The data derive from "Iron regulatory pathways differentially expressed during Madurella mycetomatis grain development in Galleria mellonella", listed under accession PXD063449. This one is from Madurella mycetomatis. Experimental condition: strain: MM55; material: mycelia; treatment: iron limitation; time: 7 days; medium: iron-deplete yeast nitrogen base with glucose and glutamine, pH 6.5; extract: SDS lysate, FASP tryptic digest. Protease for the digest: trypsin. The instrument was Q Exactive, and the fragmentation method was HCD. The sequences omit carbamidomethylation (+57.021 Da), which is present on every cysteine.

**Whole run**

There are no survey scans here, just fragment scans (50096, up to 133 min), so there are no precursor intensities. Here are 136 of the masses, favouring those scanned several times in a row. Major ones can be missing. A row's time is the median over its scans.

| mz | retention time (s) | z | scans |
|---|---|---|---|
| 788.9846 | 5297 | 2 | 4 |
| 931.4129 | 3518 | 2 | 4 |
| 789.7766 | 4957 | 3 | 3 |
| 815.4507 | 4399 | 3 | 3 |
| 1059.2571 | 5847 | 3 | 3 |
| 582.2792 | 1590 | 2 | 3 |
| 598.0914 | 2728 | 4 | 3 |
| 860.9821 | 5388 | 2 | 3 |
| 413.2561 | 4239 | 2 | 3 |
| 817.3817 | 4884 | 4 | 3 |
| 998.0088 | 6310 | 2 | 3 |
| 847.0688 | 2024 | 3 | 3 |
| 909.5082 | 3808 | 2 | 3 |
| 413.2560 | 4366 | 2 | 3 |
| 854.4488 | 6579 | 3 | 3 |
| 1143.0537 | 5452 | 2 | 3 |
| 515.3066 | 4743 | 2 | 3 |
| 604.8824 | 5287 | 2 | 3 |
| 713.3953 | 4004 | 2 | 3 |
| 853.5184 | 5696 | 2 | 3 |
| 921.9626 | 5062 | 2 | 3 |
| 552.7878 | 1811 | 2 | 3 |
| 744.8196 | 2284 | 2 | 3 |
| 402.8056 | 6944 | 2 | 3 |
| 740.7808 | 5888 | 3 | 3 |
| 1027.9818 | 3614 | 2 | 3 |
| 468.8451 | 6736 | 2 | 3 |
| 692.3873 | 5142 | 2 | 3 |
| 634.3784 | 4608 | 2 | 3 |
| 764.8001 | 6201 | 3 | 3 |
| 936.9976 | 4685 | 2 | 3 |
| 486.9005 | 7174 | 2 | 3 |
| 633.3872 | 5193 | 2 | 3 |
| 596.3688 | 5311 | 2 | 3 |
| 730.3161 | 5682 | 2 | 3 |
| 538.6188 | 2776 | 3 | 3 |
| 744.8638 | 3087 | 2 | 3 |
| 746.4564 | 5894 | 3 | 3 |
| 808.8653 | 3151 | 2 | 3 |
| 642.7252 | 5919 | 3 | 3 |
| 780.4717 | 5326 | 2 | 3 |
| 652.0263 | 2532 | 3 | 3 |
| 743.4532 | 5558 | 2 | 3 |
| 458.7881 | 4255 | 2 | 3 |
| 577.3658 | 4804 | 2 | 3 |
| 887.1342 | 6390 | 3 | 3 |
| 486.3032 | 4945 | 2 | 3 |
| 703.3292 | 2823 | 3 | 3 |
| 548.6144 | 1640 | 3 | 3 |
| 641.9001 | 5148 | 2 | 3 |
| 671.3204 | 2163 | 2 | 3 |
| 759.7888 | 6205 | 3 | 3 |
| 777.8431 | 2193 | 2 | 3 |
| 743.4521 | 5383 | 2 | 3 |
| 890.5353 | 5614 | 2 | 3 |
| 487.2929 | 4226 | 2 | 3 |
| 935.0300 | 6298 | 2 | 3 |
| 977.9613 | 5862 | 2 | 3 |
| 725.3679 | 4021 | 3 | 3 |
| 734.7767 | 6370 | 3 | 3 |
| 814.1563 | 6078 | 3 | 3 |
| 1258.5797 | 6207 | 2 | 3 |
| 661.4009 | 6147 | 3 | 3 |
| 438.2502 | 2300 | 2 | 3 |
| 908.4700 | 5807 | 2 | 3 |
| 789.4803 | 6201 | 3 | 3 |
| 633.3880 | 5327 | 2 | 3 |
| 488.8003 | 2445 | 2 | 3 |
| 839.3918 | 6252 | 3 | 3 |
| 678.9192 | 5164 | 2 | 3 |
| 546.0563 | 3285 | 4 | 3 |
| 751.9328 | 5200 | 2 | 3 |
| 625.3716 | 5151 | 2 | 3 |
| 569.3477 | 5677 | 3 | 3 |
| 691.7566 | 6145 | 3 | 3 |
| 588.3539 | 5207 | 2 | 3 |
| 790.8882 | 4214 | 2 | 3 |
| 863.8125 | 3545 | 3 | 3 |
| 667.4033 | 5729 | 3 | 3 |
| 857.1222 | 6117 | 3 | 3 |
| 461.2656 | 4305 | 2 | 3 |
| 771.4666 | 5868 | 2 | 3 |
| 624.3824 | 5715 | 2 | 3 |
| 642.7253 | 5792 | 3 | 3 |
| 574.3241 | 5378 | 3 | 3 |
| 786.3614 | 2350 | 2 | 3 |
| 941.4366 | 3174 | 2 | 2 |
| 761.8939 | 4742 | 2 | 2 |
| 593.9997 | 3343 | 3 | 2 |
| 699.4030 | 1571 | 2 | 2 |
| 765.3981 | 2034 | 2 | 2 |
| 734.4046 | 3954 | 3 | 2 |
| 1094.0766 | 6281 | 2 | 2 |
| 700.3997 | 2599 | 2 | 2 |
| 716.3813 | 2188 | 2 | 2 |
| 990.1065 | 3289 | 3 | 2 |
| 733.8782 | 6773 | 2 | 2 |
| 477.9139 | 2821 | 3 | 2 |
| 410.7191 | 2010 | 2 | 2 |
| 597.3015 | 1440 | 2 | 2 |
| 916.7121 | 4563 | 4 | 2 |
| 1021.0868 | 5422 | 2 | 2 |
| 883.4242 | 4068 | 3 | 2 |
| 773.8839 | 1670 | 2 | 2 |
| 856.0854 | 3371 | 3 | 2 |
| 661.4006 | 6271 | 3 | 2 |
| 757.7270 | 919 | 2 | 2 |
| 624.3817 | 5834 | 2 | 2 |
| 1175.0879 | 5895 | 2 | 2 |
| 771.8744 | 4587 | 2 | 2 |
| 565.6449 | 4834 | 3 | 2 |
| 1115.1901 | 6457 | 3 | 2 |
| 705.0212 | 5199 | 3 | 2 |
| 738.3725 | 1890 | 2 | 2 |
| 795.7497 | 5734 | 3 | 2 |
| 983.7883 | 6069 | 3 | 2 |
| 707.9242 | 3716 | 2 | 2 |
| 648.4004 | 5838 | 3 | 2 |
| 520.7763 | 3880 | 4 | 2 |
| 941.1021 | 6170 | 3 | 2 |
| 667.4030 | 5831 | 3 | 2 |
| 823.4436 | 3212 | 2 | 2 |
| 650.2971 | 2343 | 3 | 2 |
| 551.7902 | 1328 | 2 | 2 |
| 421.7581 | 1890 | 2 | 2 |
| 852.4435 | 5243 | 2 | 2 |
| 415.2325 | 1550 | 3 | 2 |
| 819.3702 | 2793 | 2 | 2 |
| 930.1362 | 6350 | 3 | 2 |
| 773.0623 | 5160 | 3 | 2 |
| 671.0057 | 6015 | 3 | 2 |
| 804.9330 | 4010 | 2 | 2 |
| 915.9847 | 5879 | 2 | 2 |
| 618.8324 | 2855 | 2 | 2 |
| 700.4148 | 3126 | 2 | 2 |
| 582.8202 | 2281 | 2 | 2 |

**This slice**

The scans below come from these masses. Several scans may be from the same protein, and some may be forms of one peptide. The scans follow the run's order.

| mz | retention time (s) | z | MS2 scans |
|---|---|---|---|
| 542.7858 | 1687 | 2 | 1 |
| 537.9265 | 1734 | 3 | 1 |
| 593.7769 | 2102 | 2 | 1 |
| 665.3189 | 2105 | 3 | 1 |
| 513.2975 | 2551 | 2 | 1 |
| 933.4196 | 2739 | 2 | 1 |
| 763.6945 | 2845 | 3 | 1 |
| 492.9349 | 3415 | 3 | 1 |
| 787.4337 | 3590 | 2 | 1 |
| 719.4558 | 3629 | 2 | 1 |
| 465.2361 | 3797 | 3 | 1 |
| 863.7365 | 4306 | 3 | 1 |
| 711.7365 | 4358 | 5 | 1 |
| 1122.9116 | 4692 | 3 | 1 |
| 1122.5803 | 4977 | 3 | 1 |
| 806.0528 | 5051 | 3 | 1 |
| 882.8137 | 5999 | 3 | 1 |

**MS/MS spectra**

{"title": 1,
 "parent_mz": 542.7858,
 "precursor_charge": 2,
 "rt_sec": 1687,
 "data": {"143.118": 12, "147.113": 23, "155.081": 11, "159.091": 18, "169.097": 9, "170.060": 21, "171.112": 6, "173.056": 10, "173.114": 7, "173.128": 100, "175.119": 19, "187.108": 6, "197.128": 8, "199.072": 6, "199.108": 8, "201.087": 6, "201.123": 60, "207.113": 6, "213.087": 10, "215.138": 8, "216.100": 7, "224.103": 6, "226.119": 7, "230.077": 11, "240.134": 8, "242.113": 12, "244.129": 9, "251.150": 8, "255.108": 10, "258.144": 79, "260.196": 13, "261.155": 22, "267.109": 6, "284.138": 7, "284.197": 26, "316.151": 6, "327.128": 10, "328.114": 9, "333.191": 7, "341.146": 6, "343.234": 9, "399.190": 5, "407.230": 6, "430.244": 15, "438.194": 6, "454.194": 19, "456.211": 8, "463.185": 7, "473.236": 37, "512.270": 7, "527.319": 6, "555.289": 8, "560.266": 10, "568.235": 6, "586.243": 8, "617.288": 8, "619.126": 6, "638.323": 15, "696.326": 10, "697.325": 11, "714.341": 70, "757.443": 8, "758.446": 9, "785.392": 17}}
Candidates, best first: {"SIGLPGSPDNK": "99%"}
From: asparagine synthase (glutamine-hydrolyzing) (MMYC01_203160, A0A175VYN5)
What each peak is: 173.13 [a2], 258.14 [b3], 714.34 [y7], 201.12 [b2], 473.24 [y4], 284.20 [internal-IGL], 147.11 [y1], 261.16 [y2], 454.19 [internal-PGSPD], 143.12 [internal-IG-CO], 242.11 [internal-PGS], 230.08 [internal-DN], 155.08 [internal-PG], 327.13 [internal-PDN], 213.09 [internal-PD], 696.33 [y7-H2O], 560.27 [y5], 244.13 [y2-NH3], 240.13 [b3-H2O], 617.29 [y6], 456.21 [y4-NH3], 568.24 [internal-PGSPDN], 171.11 [internal-IG], 224.10 [internal-PGS-H2O]

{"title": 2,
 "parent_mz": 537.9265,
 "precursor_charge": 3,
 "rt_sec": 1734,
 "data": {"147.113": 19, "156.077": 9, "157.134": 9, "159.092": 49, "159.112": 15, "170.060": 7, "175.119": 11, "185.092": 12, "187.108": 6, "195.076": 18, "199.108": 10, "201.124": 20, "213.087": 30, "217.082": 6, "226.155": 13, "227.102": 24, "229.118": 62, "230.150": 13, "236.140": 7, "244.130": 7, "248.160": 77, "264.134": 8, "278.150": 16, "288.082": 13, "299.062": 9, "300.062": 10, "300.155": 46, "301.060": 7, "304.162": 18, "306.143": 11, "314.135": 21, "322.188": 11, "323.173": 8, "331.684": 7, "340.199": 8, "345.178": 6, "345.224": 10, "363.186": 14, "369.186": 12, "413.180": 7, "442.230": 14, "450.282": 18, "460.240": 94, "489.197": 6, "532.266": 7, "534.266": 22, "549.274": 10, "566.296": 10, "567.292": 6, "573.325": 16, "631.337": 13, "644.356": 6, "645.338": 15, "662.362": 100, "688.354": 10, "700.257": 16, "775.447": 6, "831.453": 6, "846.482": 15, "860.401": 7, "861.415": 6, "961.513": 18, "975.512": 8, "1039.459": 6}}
Candidates, best first: {"NPKPEWGDDIPDTK": "99%"}
From: asparagine synthase (glutamine-hydrolyzing) (MMYC01_203160, A0A175VYN5)
What each peak is: 460.24 [y4], 248.16 [y2], 159.09 [Imm-W], 314.14 [internal-PDT], 147.11 [y1], 195.08 [b2-NH3], 573.33 [y5], 700.26 [internal-PEWGDD], 442.23 [y4-H2O], 363.19 [y3], 288.08 [internal-GDD], 230.15 [y2-H2O], 322.19 [b3-H2O], 688.35 [y6], 549.27 [b5-NH3], 566.30 [b5], 323.17 [b3-NH3], 340.20 [b3], 413.18 [internal-PEW], 860.40 [y8], 1039.46 [b9], 345.18 [y3-H2O]
Looks chimeric with: IDAIPDRFK, 2+, precursor 537.80. Ions: 229.12 [b2], 300.16 [b3], 450.28 [y3], 662.36 [y5], 775.45 [y6], 846.48 [y7], 961.51 [y8]

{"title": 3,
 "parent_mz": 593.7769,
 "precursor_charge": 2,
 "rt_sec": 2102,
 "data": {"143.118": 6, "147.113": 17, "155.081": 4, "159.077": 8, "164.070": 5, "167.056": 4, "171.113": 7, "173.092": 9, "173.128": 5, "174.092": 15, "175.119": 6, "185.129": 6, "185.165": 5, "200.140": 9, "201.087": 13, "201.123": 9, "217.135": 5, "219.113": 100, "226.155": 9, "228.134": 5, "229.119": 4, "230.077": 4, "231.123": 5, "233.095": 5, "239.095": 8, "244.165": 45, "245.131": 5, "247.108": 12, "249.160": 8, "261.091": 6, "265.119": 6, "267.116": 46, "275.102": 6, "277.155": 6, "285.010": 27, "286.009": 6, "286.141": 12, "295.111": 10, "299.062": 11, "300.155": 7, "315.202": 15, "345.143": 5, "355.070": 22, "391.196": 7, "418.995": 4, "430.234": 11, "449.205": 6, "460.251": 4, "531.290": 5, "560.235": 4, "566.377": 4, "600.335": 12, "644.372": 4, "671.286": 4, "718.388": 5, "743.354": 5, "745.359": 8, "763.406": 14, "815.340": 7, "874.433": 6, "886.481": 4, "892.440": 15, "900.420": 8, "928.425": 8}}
Candidates, best first: {"YMEYGLDAPK": "99%"}
From: asparagine synthase (glutamine-hydrolyzing) (MMYC01_203160, A0A175VYN5)
What each peak is: 267.12 [a2], 244.17 [y2], 147.11 [y1], 315.20 [y3], 892.44 [y8], 286.14 [internal-GLD], 600.34 [y6], 430.23 [y4], 295.11 [b2], 226.16 [y2-H2O], 300.16 [internal-LDA], 874.43 [y8-H2O], 449.21 [internal-YGLD]

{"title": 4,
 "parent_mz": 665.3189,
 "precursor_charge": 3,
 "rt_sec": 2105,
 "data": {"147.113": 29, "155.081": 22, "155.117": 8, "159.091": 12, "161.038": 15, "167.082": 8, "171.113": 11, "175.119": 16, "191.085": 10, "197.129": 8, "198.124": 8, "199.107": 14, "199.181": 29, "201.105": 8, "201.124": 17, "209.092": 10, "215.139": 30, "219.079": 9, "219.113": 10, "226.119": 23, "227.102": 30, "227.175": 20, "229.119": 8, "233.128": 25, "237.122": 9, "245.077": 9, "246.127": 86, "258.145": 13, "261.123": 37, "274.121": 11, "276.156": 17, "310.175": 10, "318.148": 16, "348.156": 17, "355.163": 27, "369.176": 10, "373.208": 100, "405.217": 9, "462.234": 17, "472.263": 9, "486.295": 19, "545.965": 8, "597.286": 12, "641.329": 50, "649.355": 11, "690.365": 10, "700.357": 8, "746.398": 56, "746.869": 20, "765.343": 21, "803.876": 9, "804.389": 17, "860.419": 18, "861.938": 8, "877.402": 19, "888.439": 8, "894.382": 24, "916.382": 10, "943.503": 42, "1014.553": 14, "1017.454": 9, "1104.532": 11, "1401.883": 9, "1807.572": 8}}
Candidates, best first: {"KAFDTSDEPGAEPYLPEK": "99%"}
From: asparagine synthase (glutamine-hydrolyzing) (MMYC01_203160, A0A175VYN5)
What each peak is: 373.21 [y3], 147.11 [y1], 355.16 [internal-EPGA], 894.38 [b8], 226.12 [internal-PGA], 765.34 [b7], 486.30 [y4], 276.16 [y2], 462.23 [b4], 258.15 [y2-H2O], 649.36 [y5]

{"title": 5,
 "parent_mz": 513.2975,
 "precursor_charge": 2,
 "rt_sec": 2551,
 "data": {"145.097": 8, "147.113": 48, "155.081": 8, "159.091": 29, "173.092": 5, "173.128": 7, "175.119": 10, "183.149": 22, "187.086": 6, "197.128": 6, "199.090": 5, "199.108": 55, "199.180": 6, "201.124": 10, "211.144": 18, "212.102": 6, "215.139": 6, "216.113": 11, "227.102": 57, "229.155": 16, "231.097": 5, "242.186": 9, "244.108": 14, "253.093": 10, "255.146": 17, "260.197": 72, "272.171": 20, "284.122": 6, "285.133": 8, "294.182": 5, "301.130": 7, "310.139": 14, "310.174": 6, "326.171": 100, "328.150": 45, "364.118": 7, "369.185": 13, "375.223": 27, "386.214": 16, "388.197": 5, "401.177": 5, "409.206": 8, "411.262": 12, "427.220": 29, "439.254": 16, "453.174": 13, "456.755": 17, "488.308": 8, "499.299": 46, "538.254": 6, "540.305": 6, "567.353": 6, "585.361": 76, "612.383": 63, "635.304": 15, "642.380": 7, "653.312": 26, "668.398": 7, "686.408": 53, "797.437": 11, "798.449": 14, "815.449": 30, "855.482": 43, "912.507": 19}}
Candidates, best first: {"IPETPLDLK": "99%"}
From: asparagine synthase (glutamine-hydrolyzing) (MMYC01_203160, A0A175VYN5)
What each peak is: 326.17 [internal-PLD], 585.36 [y5], 260.20 [y2], 686.41 [y6], 147.11 [y1], 328.15 [internal-PET], 815.45 [y7], 427.22 [internal-TPLD], 375.22 [y3], 653.31 [internal-PETPLD], 183.15 [a2], 912.51 [y8], 211.14 [b2], 456.76 [y8^2+], 439.25 [internal-PLDL], 310.14 [internal-PET-H2O], 797.44 [y7-H2O], 242.19 [y2-H2O], 488.31 [y4], 668.40 [y6-H2O], 567.35 [y5-H2O]
Looks chimeric with: ATGWLINPR, 2+, precursor 514.29. Ions: 173.09 [b2], 175.12 [y1], 272.17 [y2], 386.21 [y3], 499.30 [y4], 612.38 [y5], 855.48 [y7]

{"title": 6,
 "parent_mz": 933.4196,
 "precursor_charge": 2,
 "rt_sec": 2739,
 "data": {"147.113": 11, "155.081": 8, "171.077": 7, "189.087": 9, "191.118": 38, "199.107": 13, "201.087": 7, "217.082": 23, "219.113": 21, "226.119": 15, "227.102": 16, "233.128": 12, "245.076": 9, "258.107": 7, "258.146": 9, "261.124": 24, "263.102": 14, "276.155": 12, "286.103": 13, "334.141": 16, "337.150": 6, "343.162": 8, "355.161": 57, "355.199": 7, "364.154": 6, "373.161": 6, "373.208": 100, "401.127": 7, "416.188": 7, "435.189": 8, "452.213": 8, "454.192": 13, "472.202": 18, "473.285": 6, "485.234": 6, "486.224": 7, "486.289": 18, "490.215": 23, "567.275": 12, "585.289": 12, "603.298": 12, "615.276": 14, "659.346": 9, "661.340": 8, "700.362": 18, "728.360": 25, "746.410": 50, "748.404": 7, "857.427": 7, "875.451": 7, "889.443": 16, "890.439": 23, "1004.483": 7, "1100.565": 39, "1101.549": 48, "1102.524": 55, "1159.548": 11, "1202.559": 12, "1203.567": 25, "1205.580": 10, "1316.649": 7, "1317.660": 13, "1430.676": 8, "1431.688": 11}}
Against scan 4, this peptide measures about 128.11 Da lighter. Recurring here: that scan's y1, y2, y3 and y4.
Candidates, best first: {"AFDTSDEPGAEPYLPEK": "90%"}
From: asparagine synthase (glutamine-hydrolyzing) (MMYC01_203160, A0A175VYN5)
What each peak is: 373.21 [y3], 355.16 [internal-EPGA], 746.41 [y6], 1100.57 [y10], 191.12 [a2], 219.11 [b2], 486.29 [y4], 334.14 [b3], 226.12 [internal-PGA], 615.28 [internal-PGAEPY], 276.16 [y2], 147.11 [y1], 258.15 [y2-H2O], 452.21 [internal-PGAEP], 435.19 [b4], 355.20 [y3-H2O], 258.11 [internal-GAE], 875.45 [y7], 364.15 [internal-FDT]

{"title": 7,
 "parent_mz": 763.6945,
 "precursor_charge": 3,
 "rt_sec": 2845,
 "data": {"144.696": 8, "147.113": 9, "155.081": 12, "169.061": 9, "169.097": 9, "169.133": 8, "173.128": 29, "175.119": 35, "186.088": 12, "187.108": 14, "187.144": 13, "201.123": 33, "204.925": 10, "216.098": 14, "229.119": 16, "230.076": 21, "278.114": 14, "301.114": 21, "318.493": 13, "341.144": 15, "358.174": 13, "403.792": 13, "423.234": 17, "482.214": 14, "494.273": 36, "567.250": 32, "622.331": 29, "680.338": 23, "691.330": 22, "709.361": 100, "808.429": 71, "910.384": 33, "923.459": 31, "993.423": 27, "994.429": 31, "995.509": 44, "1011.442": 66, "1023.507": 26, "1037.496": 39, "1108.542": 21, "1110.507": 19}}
Candidates, best first: {"LSNDHLDDTVAANDVSQAFTR": "99%"}
From: FGGY carbohydrate kinase domain-containing protein (MMYC01_206919, A0A175VYD3)
What each peak is: 709.36 [y6], 808.43 [y7], 1011.44 [b9], 1037.50 [y9], 494.27 [y4], 175.12 [y1], 201.12 [b2], 910.38 [b8], 567.25 [b5], 923.46 [y8], 994.43 [b9-H2O isotope], 173.13 [a2], 622.33 [y5], 993.42 [b9-H2O], 680.34 [b6], 1108.54 [y10], 301.11 [internal-AND], 230.08 [internal-ND], 1110.51 [b10], 423.23 [y3], 229.12 [internal-LD], 216.10 [internal-SQ], 187.11 [internal-VS], 186.09 [internal-AN], 169.10 [internal-VS-H2O]

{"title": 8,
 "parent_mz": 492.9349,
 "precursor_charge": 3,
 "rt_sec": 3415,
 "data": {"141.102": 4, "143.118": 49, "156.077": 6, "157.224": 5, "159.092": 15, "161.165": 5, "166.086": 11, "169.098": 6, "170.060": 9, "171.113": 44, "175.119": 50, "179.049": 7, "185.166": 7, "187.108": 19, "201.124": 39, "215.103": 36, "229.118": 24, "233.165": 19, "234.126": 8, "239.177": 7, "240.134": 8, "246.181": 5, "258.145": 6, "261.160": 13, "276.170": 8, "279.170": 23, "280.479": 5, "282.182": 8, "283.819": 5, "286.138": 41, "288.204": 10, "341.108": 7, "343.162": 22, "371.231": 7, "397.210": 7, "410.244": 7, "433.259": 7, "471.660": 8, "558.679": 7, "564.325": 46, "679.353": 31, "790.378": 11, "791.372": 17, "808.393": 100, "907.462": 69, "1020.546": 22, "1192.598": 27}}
Candidates, best first: {"IGLGDLVEDNFKR with an M+1 precursor": "99%"}
From: FGGY carbohydrate kinase domain-containing protein (MMYC01_206919, A0A175VYD3)
What each peak is: 808.39 [y6], 907.46 [y7], 175.12 [y1], 143.12 [a2], 564.33 [y4], 171.11 [b2], 286.14 [internal-LGD], 201.12 [internal-DL-CO], 679.35 [y5], 1192.60 [y10], 229.12 [internal-DL], 1020.55 [y8], 343.16 [internal-GLGD], 791.37 [y6-NH3], 790.38 [y6-H2O], 276.17 [internal-FK], 433.26 [y3-NH3]

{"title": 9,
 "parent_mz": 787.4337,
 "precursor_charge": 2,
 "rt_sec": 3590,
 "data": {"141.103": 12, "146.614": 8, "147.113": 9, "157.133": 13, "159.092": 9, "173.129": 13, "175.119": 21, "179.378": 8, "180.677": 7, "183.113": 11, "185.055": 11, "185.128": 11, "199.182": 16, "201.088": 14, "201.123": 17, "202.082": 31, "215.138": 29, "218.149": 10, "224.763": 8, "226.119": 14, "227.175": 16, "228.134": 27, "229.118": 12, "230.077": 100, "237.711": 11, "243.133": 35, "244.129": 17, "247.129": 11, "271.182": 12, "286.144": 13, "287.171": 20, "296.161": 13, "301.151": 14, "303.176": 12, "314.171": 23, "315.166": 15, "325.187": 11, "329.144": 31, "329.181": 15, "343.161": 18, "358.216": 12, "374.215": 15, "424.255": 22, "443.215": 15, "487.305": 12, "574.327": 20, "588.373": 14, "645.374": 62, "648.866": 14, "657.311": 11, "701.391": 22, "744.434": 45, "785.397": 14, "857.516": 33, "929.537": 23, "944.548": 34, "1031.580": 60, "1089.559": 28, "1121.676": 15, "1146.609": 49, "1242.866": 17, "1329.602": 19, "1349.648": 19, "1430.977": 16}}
Candidates, best first: {"LSGGLDSSLVASIAQR": "99%"}
From: asparagine synthase (glutamine-hydrolyzing) (MMYC01_203160, A0A175VYN5)
What each peak is: 645.37 [y6], 1031.58 [y10], 1146.61 [y11], 744.43 [y7], 944.55 [y9], 857.52 [y8], 202.08 [internal-SGG], 228.13 [internal-GGL], 175.12 [y1], 574.33 [y5], 287.17 [a4], 343.16 [internal-GGLD], 201.12 [b2], 315.17 [b4], 374.22 [y3], 173.13 [a2], 487.31 [y4], 303.18 [y2], 183.11 [b2-H2O]

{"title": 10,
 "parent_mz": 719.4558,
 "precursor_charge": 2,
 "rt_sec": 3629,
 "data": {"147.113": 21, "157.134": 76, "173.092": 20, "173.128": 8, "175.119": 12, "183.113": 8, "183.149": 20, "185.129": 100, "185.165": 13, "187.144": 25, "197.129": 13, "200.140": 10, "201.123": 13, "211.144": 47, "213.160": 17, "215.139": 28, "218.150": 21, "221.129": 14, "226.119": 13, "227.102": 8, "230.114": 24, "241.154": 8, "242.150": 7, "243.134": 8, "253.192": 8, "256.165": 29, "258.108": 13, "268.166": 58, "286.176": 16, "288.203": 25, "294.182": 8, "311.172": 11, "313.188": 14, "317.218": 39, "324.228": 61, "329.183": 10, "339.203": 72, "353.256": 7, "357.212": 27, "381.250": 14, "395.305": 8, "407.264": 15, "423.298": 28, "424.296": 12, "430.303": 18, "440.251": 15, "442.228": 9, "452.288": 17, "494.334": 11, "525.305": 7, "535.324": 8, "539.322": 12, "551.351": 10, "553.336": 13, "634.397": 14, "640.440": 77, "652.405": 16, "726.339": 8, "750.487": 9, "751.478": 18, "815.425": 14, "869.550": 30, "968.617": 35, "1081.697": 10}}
Candidates, best first: {"ALATIVTQPLIVAK": "99%"}
From: Peroxisomal adenine nucleotide transporter 1 (MMYC01_203111, A0A175W751)
What each peak is: 185.13 [b2], 640.44 [y6], 157.13 [a2], 339.20 [b4-H2O], 324.23 [internal-PLI], 268.17 [internal-LAT-H2O], 211.14 [internal-PL], 317.22 [y3], 968.62 [y9], 869.55 [y8], 256.17 [b3], 423.30 [internal-PLIV], 215.14 [internal-TI], 357.21 [b4], 187.14 [internal-TI-CO], 230.11 [internal-TQ], 218.15 [y2], 147.11 [y1], 173.09 [internal-AT], 183.15 [internal-PL-CO], 751.48 [y7-NH3], 430.30 [y4], 452.29 [b5-H2O], 213.16 [internal-IV], 286.18 [internal-LAT], 652.41 [b7-H2O], 440.25 [internal-TQPL], 226.12 [internal-QP], 201.12 [y2-NH3], 185.17 [internal-IV-CO], 197.13 [internal-TI-H2O], 311.17 [internal-VTQ-H2O], 494.33 [internal-PLIVA], 1081.70 [y10], 200.14 [y2-H2O], 551.35 [b6-H2O], 329.18 [internal-VTQ]

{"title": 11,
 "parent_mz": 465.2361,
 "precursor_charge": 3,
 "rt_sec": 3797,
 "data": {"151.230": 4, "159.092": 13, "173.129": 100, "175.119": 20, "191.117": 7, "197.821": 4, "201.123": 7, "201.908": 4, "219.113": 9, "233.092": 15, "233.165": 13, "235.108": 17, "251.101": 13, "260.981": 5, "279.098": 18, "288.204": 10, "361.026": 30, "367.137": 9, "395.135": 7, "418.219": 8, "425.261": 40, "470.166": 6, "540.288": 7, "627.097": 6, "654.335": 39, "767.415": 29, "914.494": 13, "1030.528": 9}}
Candidates, best first: {"SIYDFLNDHLR with an M+1 precursor": "99%"}
From: FGGY carbohydrate kinase domain-containing protein (MMYC01_206919, A0A175VYD3)
What each peak is: 173.13 [a2], 425.26 [y3], 654.34 [y5], 767.42 [y6], 175.12 [y1], 279.10 [internal-YD], 251.10 [internal-YD-CO], 288.20 [y2], 367.14 [internal-NDH], 201.12 [b2], 540.29 [y4]

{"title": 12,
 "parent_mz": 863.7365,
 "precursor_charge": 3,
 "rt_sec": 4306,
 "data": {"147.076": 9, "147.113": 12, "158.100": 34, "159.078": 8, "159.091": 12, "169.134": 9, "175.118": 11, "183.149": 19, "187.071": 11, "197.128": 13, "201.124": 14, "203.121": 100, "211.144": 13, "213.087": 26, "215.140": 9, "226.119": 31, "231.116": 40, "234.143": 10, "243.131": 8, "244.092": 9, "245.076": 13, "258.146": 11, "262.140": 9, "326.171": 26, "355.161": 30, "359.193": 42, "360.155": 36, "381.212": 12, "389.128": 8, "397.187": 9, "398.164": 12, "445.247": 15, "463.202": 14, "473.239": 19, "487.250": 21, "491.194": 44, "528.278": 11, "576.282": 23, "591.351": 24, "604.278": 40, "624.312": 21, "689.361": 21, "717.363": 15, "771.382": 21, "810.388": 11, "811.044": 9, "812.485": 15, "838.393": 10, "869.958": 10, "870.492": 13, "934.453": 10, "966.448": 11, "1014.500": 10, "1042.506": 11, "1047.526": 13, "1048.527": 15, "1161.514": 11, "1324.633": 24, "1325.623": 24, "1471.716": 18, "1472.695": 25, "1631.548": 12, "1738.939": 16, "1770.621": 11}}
Candidates, best first: {"MVLSGEGSDEIFGGYLYFHGAPDK": "90%"}
From: asparagine synthase (glutamine-hydrolyzing) (MMYC01_203160, A0A175VYN5)
What each peak is: 203.12 [a2], 359.19 [y3], 231.12 [b2], 226.12 [internal-GAP], 1324.63 [y12], 624.31 [y6], 771.38 [y7], 487.25 [y5], 1471.72 [y13], 1048.53 [y9 isotope], 1047.53 [y9], 147.11 [y1], 258.15 [internal-LSG], 934.45 [y8], 244.09 [internal-GEG], 262.14 [y2], 389.13 [internal-EGSD]

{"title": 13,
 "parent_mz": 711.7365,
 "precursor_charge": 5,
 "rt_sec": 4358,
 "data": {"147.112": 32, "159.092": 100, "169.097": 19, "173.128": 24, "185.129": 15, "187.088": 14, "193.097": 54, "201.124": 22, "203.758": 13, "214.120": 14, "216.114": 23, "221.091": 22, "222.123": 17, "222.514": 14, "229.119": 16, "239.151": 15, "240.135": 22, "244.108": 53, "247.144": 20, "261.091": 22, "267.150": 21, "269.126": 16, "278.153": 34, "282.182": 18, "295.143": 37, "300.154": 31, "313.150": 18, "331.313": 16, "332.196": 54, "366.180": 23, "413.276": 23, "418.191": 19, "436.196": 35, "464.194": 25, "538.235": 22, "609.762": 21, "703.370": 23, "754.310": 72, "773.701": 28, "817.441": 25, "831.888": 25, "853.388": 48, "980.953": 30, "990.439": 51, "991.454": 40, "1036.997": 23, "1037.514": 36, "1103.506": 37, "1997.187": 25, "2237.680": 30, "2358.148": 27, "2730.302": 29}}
Candidates, best first: {"QKEQFSDGVGYGWIDALKDNAELHVTDEMMK": "90%"}
From: asparagine synthase (glutamine-hydrolyzing) (MMYC01_203160, A0A175VYN5)
What each peak is: 159.09 [Imm-W], 754.31 [y6], 990.44 [y8], 853.39 [y7], 278.15 [y2], 147.11 [y1], 300.15 [internal-IDA], 464.19 [internal-GYGW], 1037.00 [y18^2+], 240.14 [b2-NH3], 538.24 [y4], 418.19 [y7-H2O^2+], 239.15 [b2-H2O], 214.12 [internal-GVG]

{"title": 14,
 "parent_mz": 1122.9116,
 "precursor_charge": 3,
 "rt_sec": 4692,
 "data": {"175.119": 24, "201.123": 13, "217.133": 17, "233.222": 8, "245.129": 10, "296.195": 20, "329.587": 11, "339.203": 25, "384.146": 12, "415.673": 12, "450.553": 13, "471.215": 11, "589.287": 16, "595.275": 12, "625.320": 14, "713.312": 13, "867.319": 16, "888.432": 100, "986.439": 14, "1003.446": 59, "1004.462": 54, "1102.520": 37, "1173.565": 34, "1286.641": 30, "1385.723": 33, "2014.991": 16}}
Candidates, best first: {"LSIVGVESGAQPLTNADESIVLAVN(+0.98)GEIYNHR": "90%"}
From: asparagine synthase (glutamine-hydrolyzing) (MMYC01_203160, A0A175VYN5)
What each peak is: 888.43 [y7], 1003.45 [y8], 1102.52 [y9], 1173.57 [y10], 1385.72 [y12], 1286.64 [y11], 339.20 [internal-QPL], 175.12 [y1], 296.20 [b3-H2O], 2014.99 [y18], 589.29 [y4], 986.44 [y8-NH3], 201.12 [b2]

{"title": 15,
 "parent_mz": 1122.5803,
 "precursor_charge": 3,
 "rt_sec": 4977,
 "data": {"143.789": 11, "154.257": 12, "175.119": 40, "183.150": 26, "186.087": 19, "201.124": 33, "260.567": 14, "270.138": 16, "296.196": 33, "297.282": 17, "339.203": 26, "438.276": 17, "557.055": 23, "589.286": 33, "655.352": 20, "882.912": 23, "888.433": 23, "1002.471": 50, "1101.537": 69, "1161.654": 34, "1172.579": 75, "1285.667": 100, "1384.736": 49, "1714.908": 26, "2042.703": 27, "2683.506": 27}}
Against scan 14, this peptide measures about 0.99 Da lighter. Recurring here: that scan's b2, y1, y4 and y7. Moved by the same mass: that scan's y8 to 1002.47, y9 to 1101.54, y10 to 1172.58, y11 to 1285.67, y12 to 1384.74.
Candidates, best first: {"LSIVGVESGAQPLTNADESIVLAVNGEIYNHR": "90%"}
From: asparagine synthase (glutamine-hydrolyzing) (MMYC01_203160, A0A175VYN5)
What each peak is: 1285.67 [y11], 1172.58 [y10], 1101.54 [y9], 1002.47 [y8], 1384.74 [y12], 175.12 [y1], 589.29 [y4], 201.12 [b2], 296.20 [b3-H2O], 339.20 [internal-QPL], 888.43 [y7], 186.09 [internal-NA]

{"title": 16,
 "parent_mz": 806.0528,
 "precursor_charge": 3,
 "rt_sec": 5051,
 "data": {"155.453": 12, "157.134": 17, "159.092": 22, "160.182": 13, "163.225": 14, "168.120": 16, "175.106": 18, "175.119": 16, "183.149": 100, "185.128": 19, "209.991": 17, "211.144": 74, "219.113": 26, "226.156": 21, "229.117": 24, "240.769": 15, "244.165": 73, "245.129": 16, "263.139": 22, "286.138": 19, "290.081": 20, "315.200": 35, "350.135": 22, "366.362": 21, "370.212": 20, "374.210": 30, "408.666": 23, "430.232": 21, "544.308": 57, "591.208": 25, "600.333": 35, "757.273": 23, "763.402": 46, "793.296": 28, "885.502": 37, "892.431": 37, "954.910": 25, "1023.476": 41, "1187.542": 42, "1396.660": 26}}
Candidates, best first: {"TTSDCEVIIPLYMEYGLDAPK with an M+1 precursor": "90%"}
From: asparagine synthase (glutamine-hydrolyzing) (MMYC01_203160, A0A175VYN5)
What each peak is: 244.17 [y2], 763.40 [y7], 1023.48 [y9], 892.43 [y8], 315.20 [y3], 600.33 [y6], 793.30 [b7], 1396.66 [y12], 350.14 [internal-EYG], 430.23 [y4], 226.16 [y2-H2O], 286.14 [internal-GLD], 175.11 [a2]

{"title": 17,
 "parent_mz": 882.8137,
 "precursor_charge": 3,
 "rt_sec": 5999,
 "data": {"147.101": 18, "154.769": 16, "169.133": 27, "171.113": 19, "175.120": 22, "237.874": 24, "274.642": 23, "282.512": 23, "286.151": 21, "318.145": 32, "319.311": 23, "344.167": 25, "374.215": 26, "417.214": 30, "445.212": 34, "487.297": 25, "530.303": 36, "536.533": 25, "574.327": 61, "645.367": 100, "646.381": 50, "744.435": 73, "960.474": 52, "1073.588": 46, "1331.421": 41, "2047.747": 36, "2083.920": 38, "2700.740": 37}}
Against scan 9, this peptide measures about 1072.57 Da heavier. The peaks in common include that scan's y1, y3, y4, y5, y6 and y7.
Candidates, best first: {"LMAEVPYGVLLSGGLDSSLVASIAQR": "90%"}
From: asparagine synthase (glutamine-hydrolyzing) (MMYC01_203160, A0A175VYN5)
What each peak is: 645.37 [y6], 744.44 [y7], 574.33 [y5], 960.47 [b9], 445.21 [b4], 318.15 [internal-PYG], 417.21 [a4], 374.22 [y3], 487.30 [y4], 175.12 [y1], 286.15 [y2-NH3], 171.11 [internal-GL]

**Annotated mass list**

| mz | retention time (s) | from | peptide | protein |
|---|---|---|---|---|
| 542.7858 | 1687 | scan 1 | SIGLPGSPDNK | asparagine synthase (glutamine-hydrolyzing) (A0A175VYN5) |
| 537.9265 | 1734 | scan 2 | NPKPEWGDDIPDTK | asparagine synthase (glutamine-hydrolyzing) (A0A175VYN5) |
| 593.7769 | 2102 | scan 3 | YMEYGLDAPK | asparagine synthase (glutamine-hydrolyzing) (A0A175VYN5) |
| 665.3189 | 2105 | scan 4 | KAFDTSDEPGAEPYLPEK | asparagine synthase (glutamine-hydrolyzing) (A0A175VYN5) |
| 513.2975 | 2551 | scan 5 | IPETPLDLK | asparagine synthase (glutamine-hydrolyzing) (A0A175VYN5) |
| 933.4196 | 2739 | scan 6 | AFDTSDEPGAEPYLPEK | asparagine synthase (glutamine-hydrolyzing) (A0A175VYN5) |
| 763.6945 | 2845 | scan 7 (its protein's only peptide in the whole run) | LSNDHLDDTVAANDVSQAFTR | FGGY carbohydrate kinase domain-containing protein (A0A175VYD3) (rests on one peptide) |
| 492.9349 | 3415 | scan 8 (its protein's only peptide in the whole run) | IGLGDLVEDNFKR with an M+1 precursor | FGGY carbohydrate kinase domain-containing protein (A0A175VYD3) (rests on one peptide) |
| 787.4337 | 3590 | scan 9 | LSGGLDSSLVASIAQR | asparagine synthase (glutamine-hydrolyzing) (A0A175VYN5) |
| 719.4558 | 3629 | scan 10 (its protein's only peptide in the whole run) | ALATIVTQPLIVAK | Peroxisomal adenine nucleotide transporter 1 (A0A175W751) (rests on one peptide) |
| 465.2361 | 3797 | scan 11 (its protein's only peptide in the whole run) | SIYDFLNDHLR with an M+1 precursor | FGGY carbohydrate kinase domain-containing protein (A0A175VYD3) (rests on one peptide) |
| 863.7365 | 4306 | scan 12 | MVLSGEGSDEIFGGYLYFHGAPDK | asparagine synthase (glutamine-hydrolyzing) (A0A175VYN5) |
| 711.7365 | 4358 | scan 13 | QKEQFSDGVGYGWIDALKDNAELHVTDEMMK | asparagine synthase (glutamine-hydrolyzing) (A0A175VYN5) |
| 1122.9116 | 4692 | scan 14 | LSIVGVESGAQPLTNADESIVLAVN(+0.98)GEIYNHR | asparagine synthase (glutamine-hydrolyzing) (A0A175VYN5) |
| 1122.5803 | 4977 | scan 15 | LSIVGVESGAQPLTNADESIVLAVNGEIYNHR | asparagine synthase (glutamine-hydrolyzing) (A0A175VYN5) |
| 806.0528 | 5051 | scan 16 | TTSDCEVIIPLYMEYGLDAPK with an M+1 precursor | asparagine synthase (glutamine-hydrolyzing) (A0A175VYN5) |
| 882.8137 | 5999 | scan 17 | LMAEVPYGVLLSGGLDSSLVASIAQR | asparagine synthase (glutamine-hydrolyzing) (A0A175VYN5) |

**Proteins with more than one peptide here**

- Scans 1, 2, 3, 4, 5, 6, 9, 12, 13, 14, 15, 16 and 17: 12 peptides of asparagine synthase (glutamine-hydrolyzing) (MMYC01_203160, A0A175VYN5). These scans cover residues 50-81, 95-115, 203-211, 225-250, 300-310, 372-395, 463-480 and 485-529 of its 578 residues.
- Scans 7, 8 and 11: 3 peptides of FGGY carbohydrate kinase domain-containing protein (MMYC01_206919, A0A175VYD3). These scans cover residues 173-185, 243-263 and 336-346 of its 547 residues.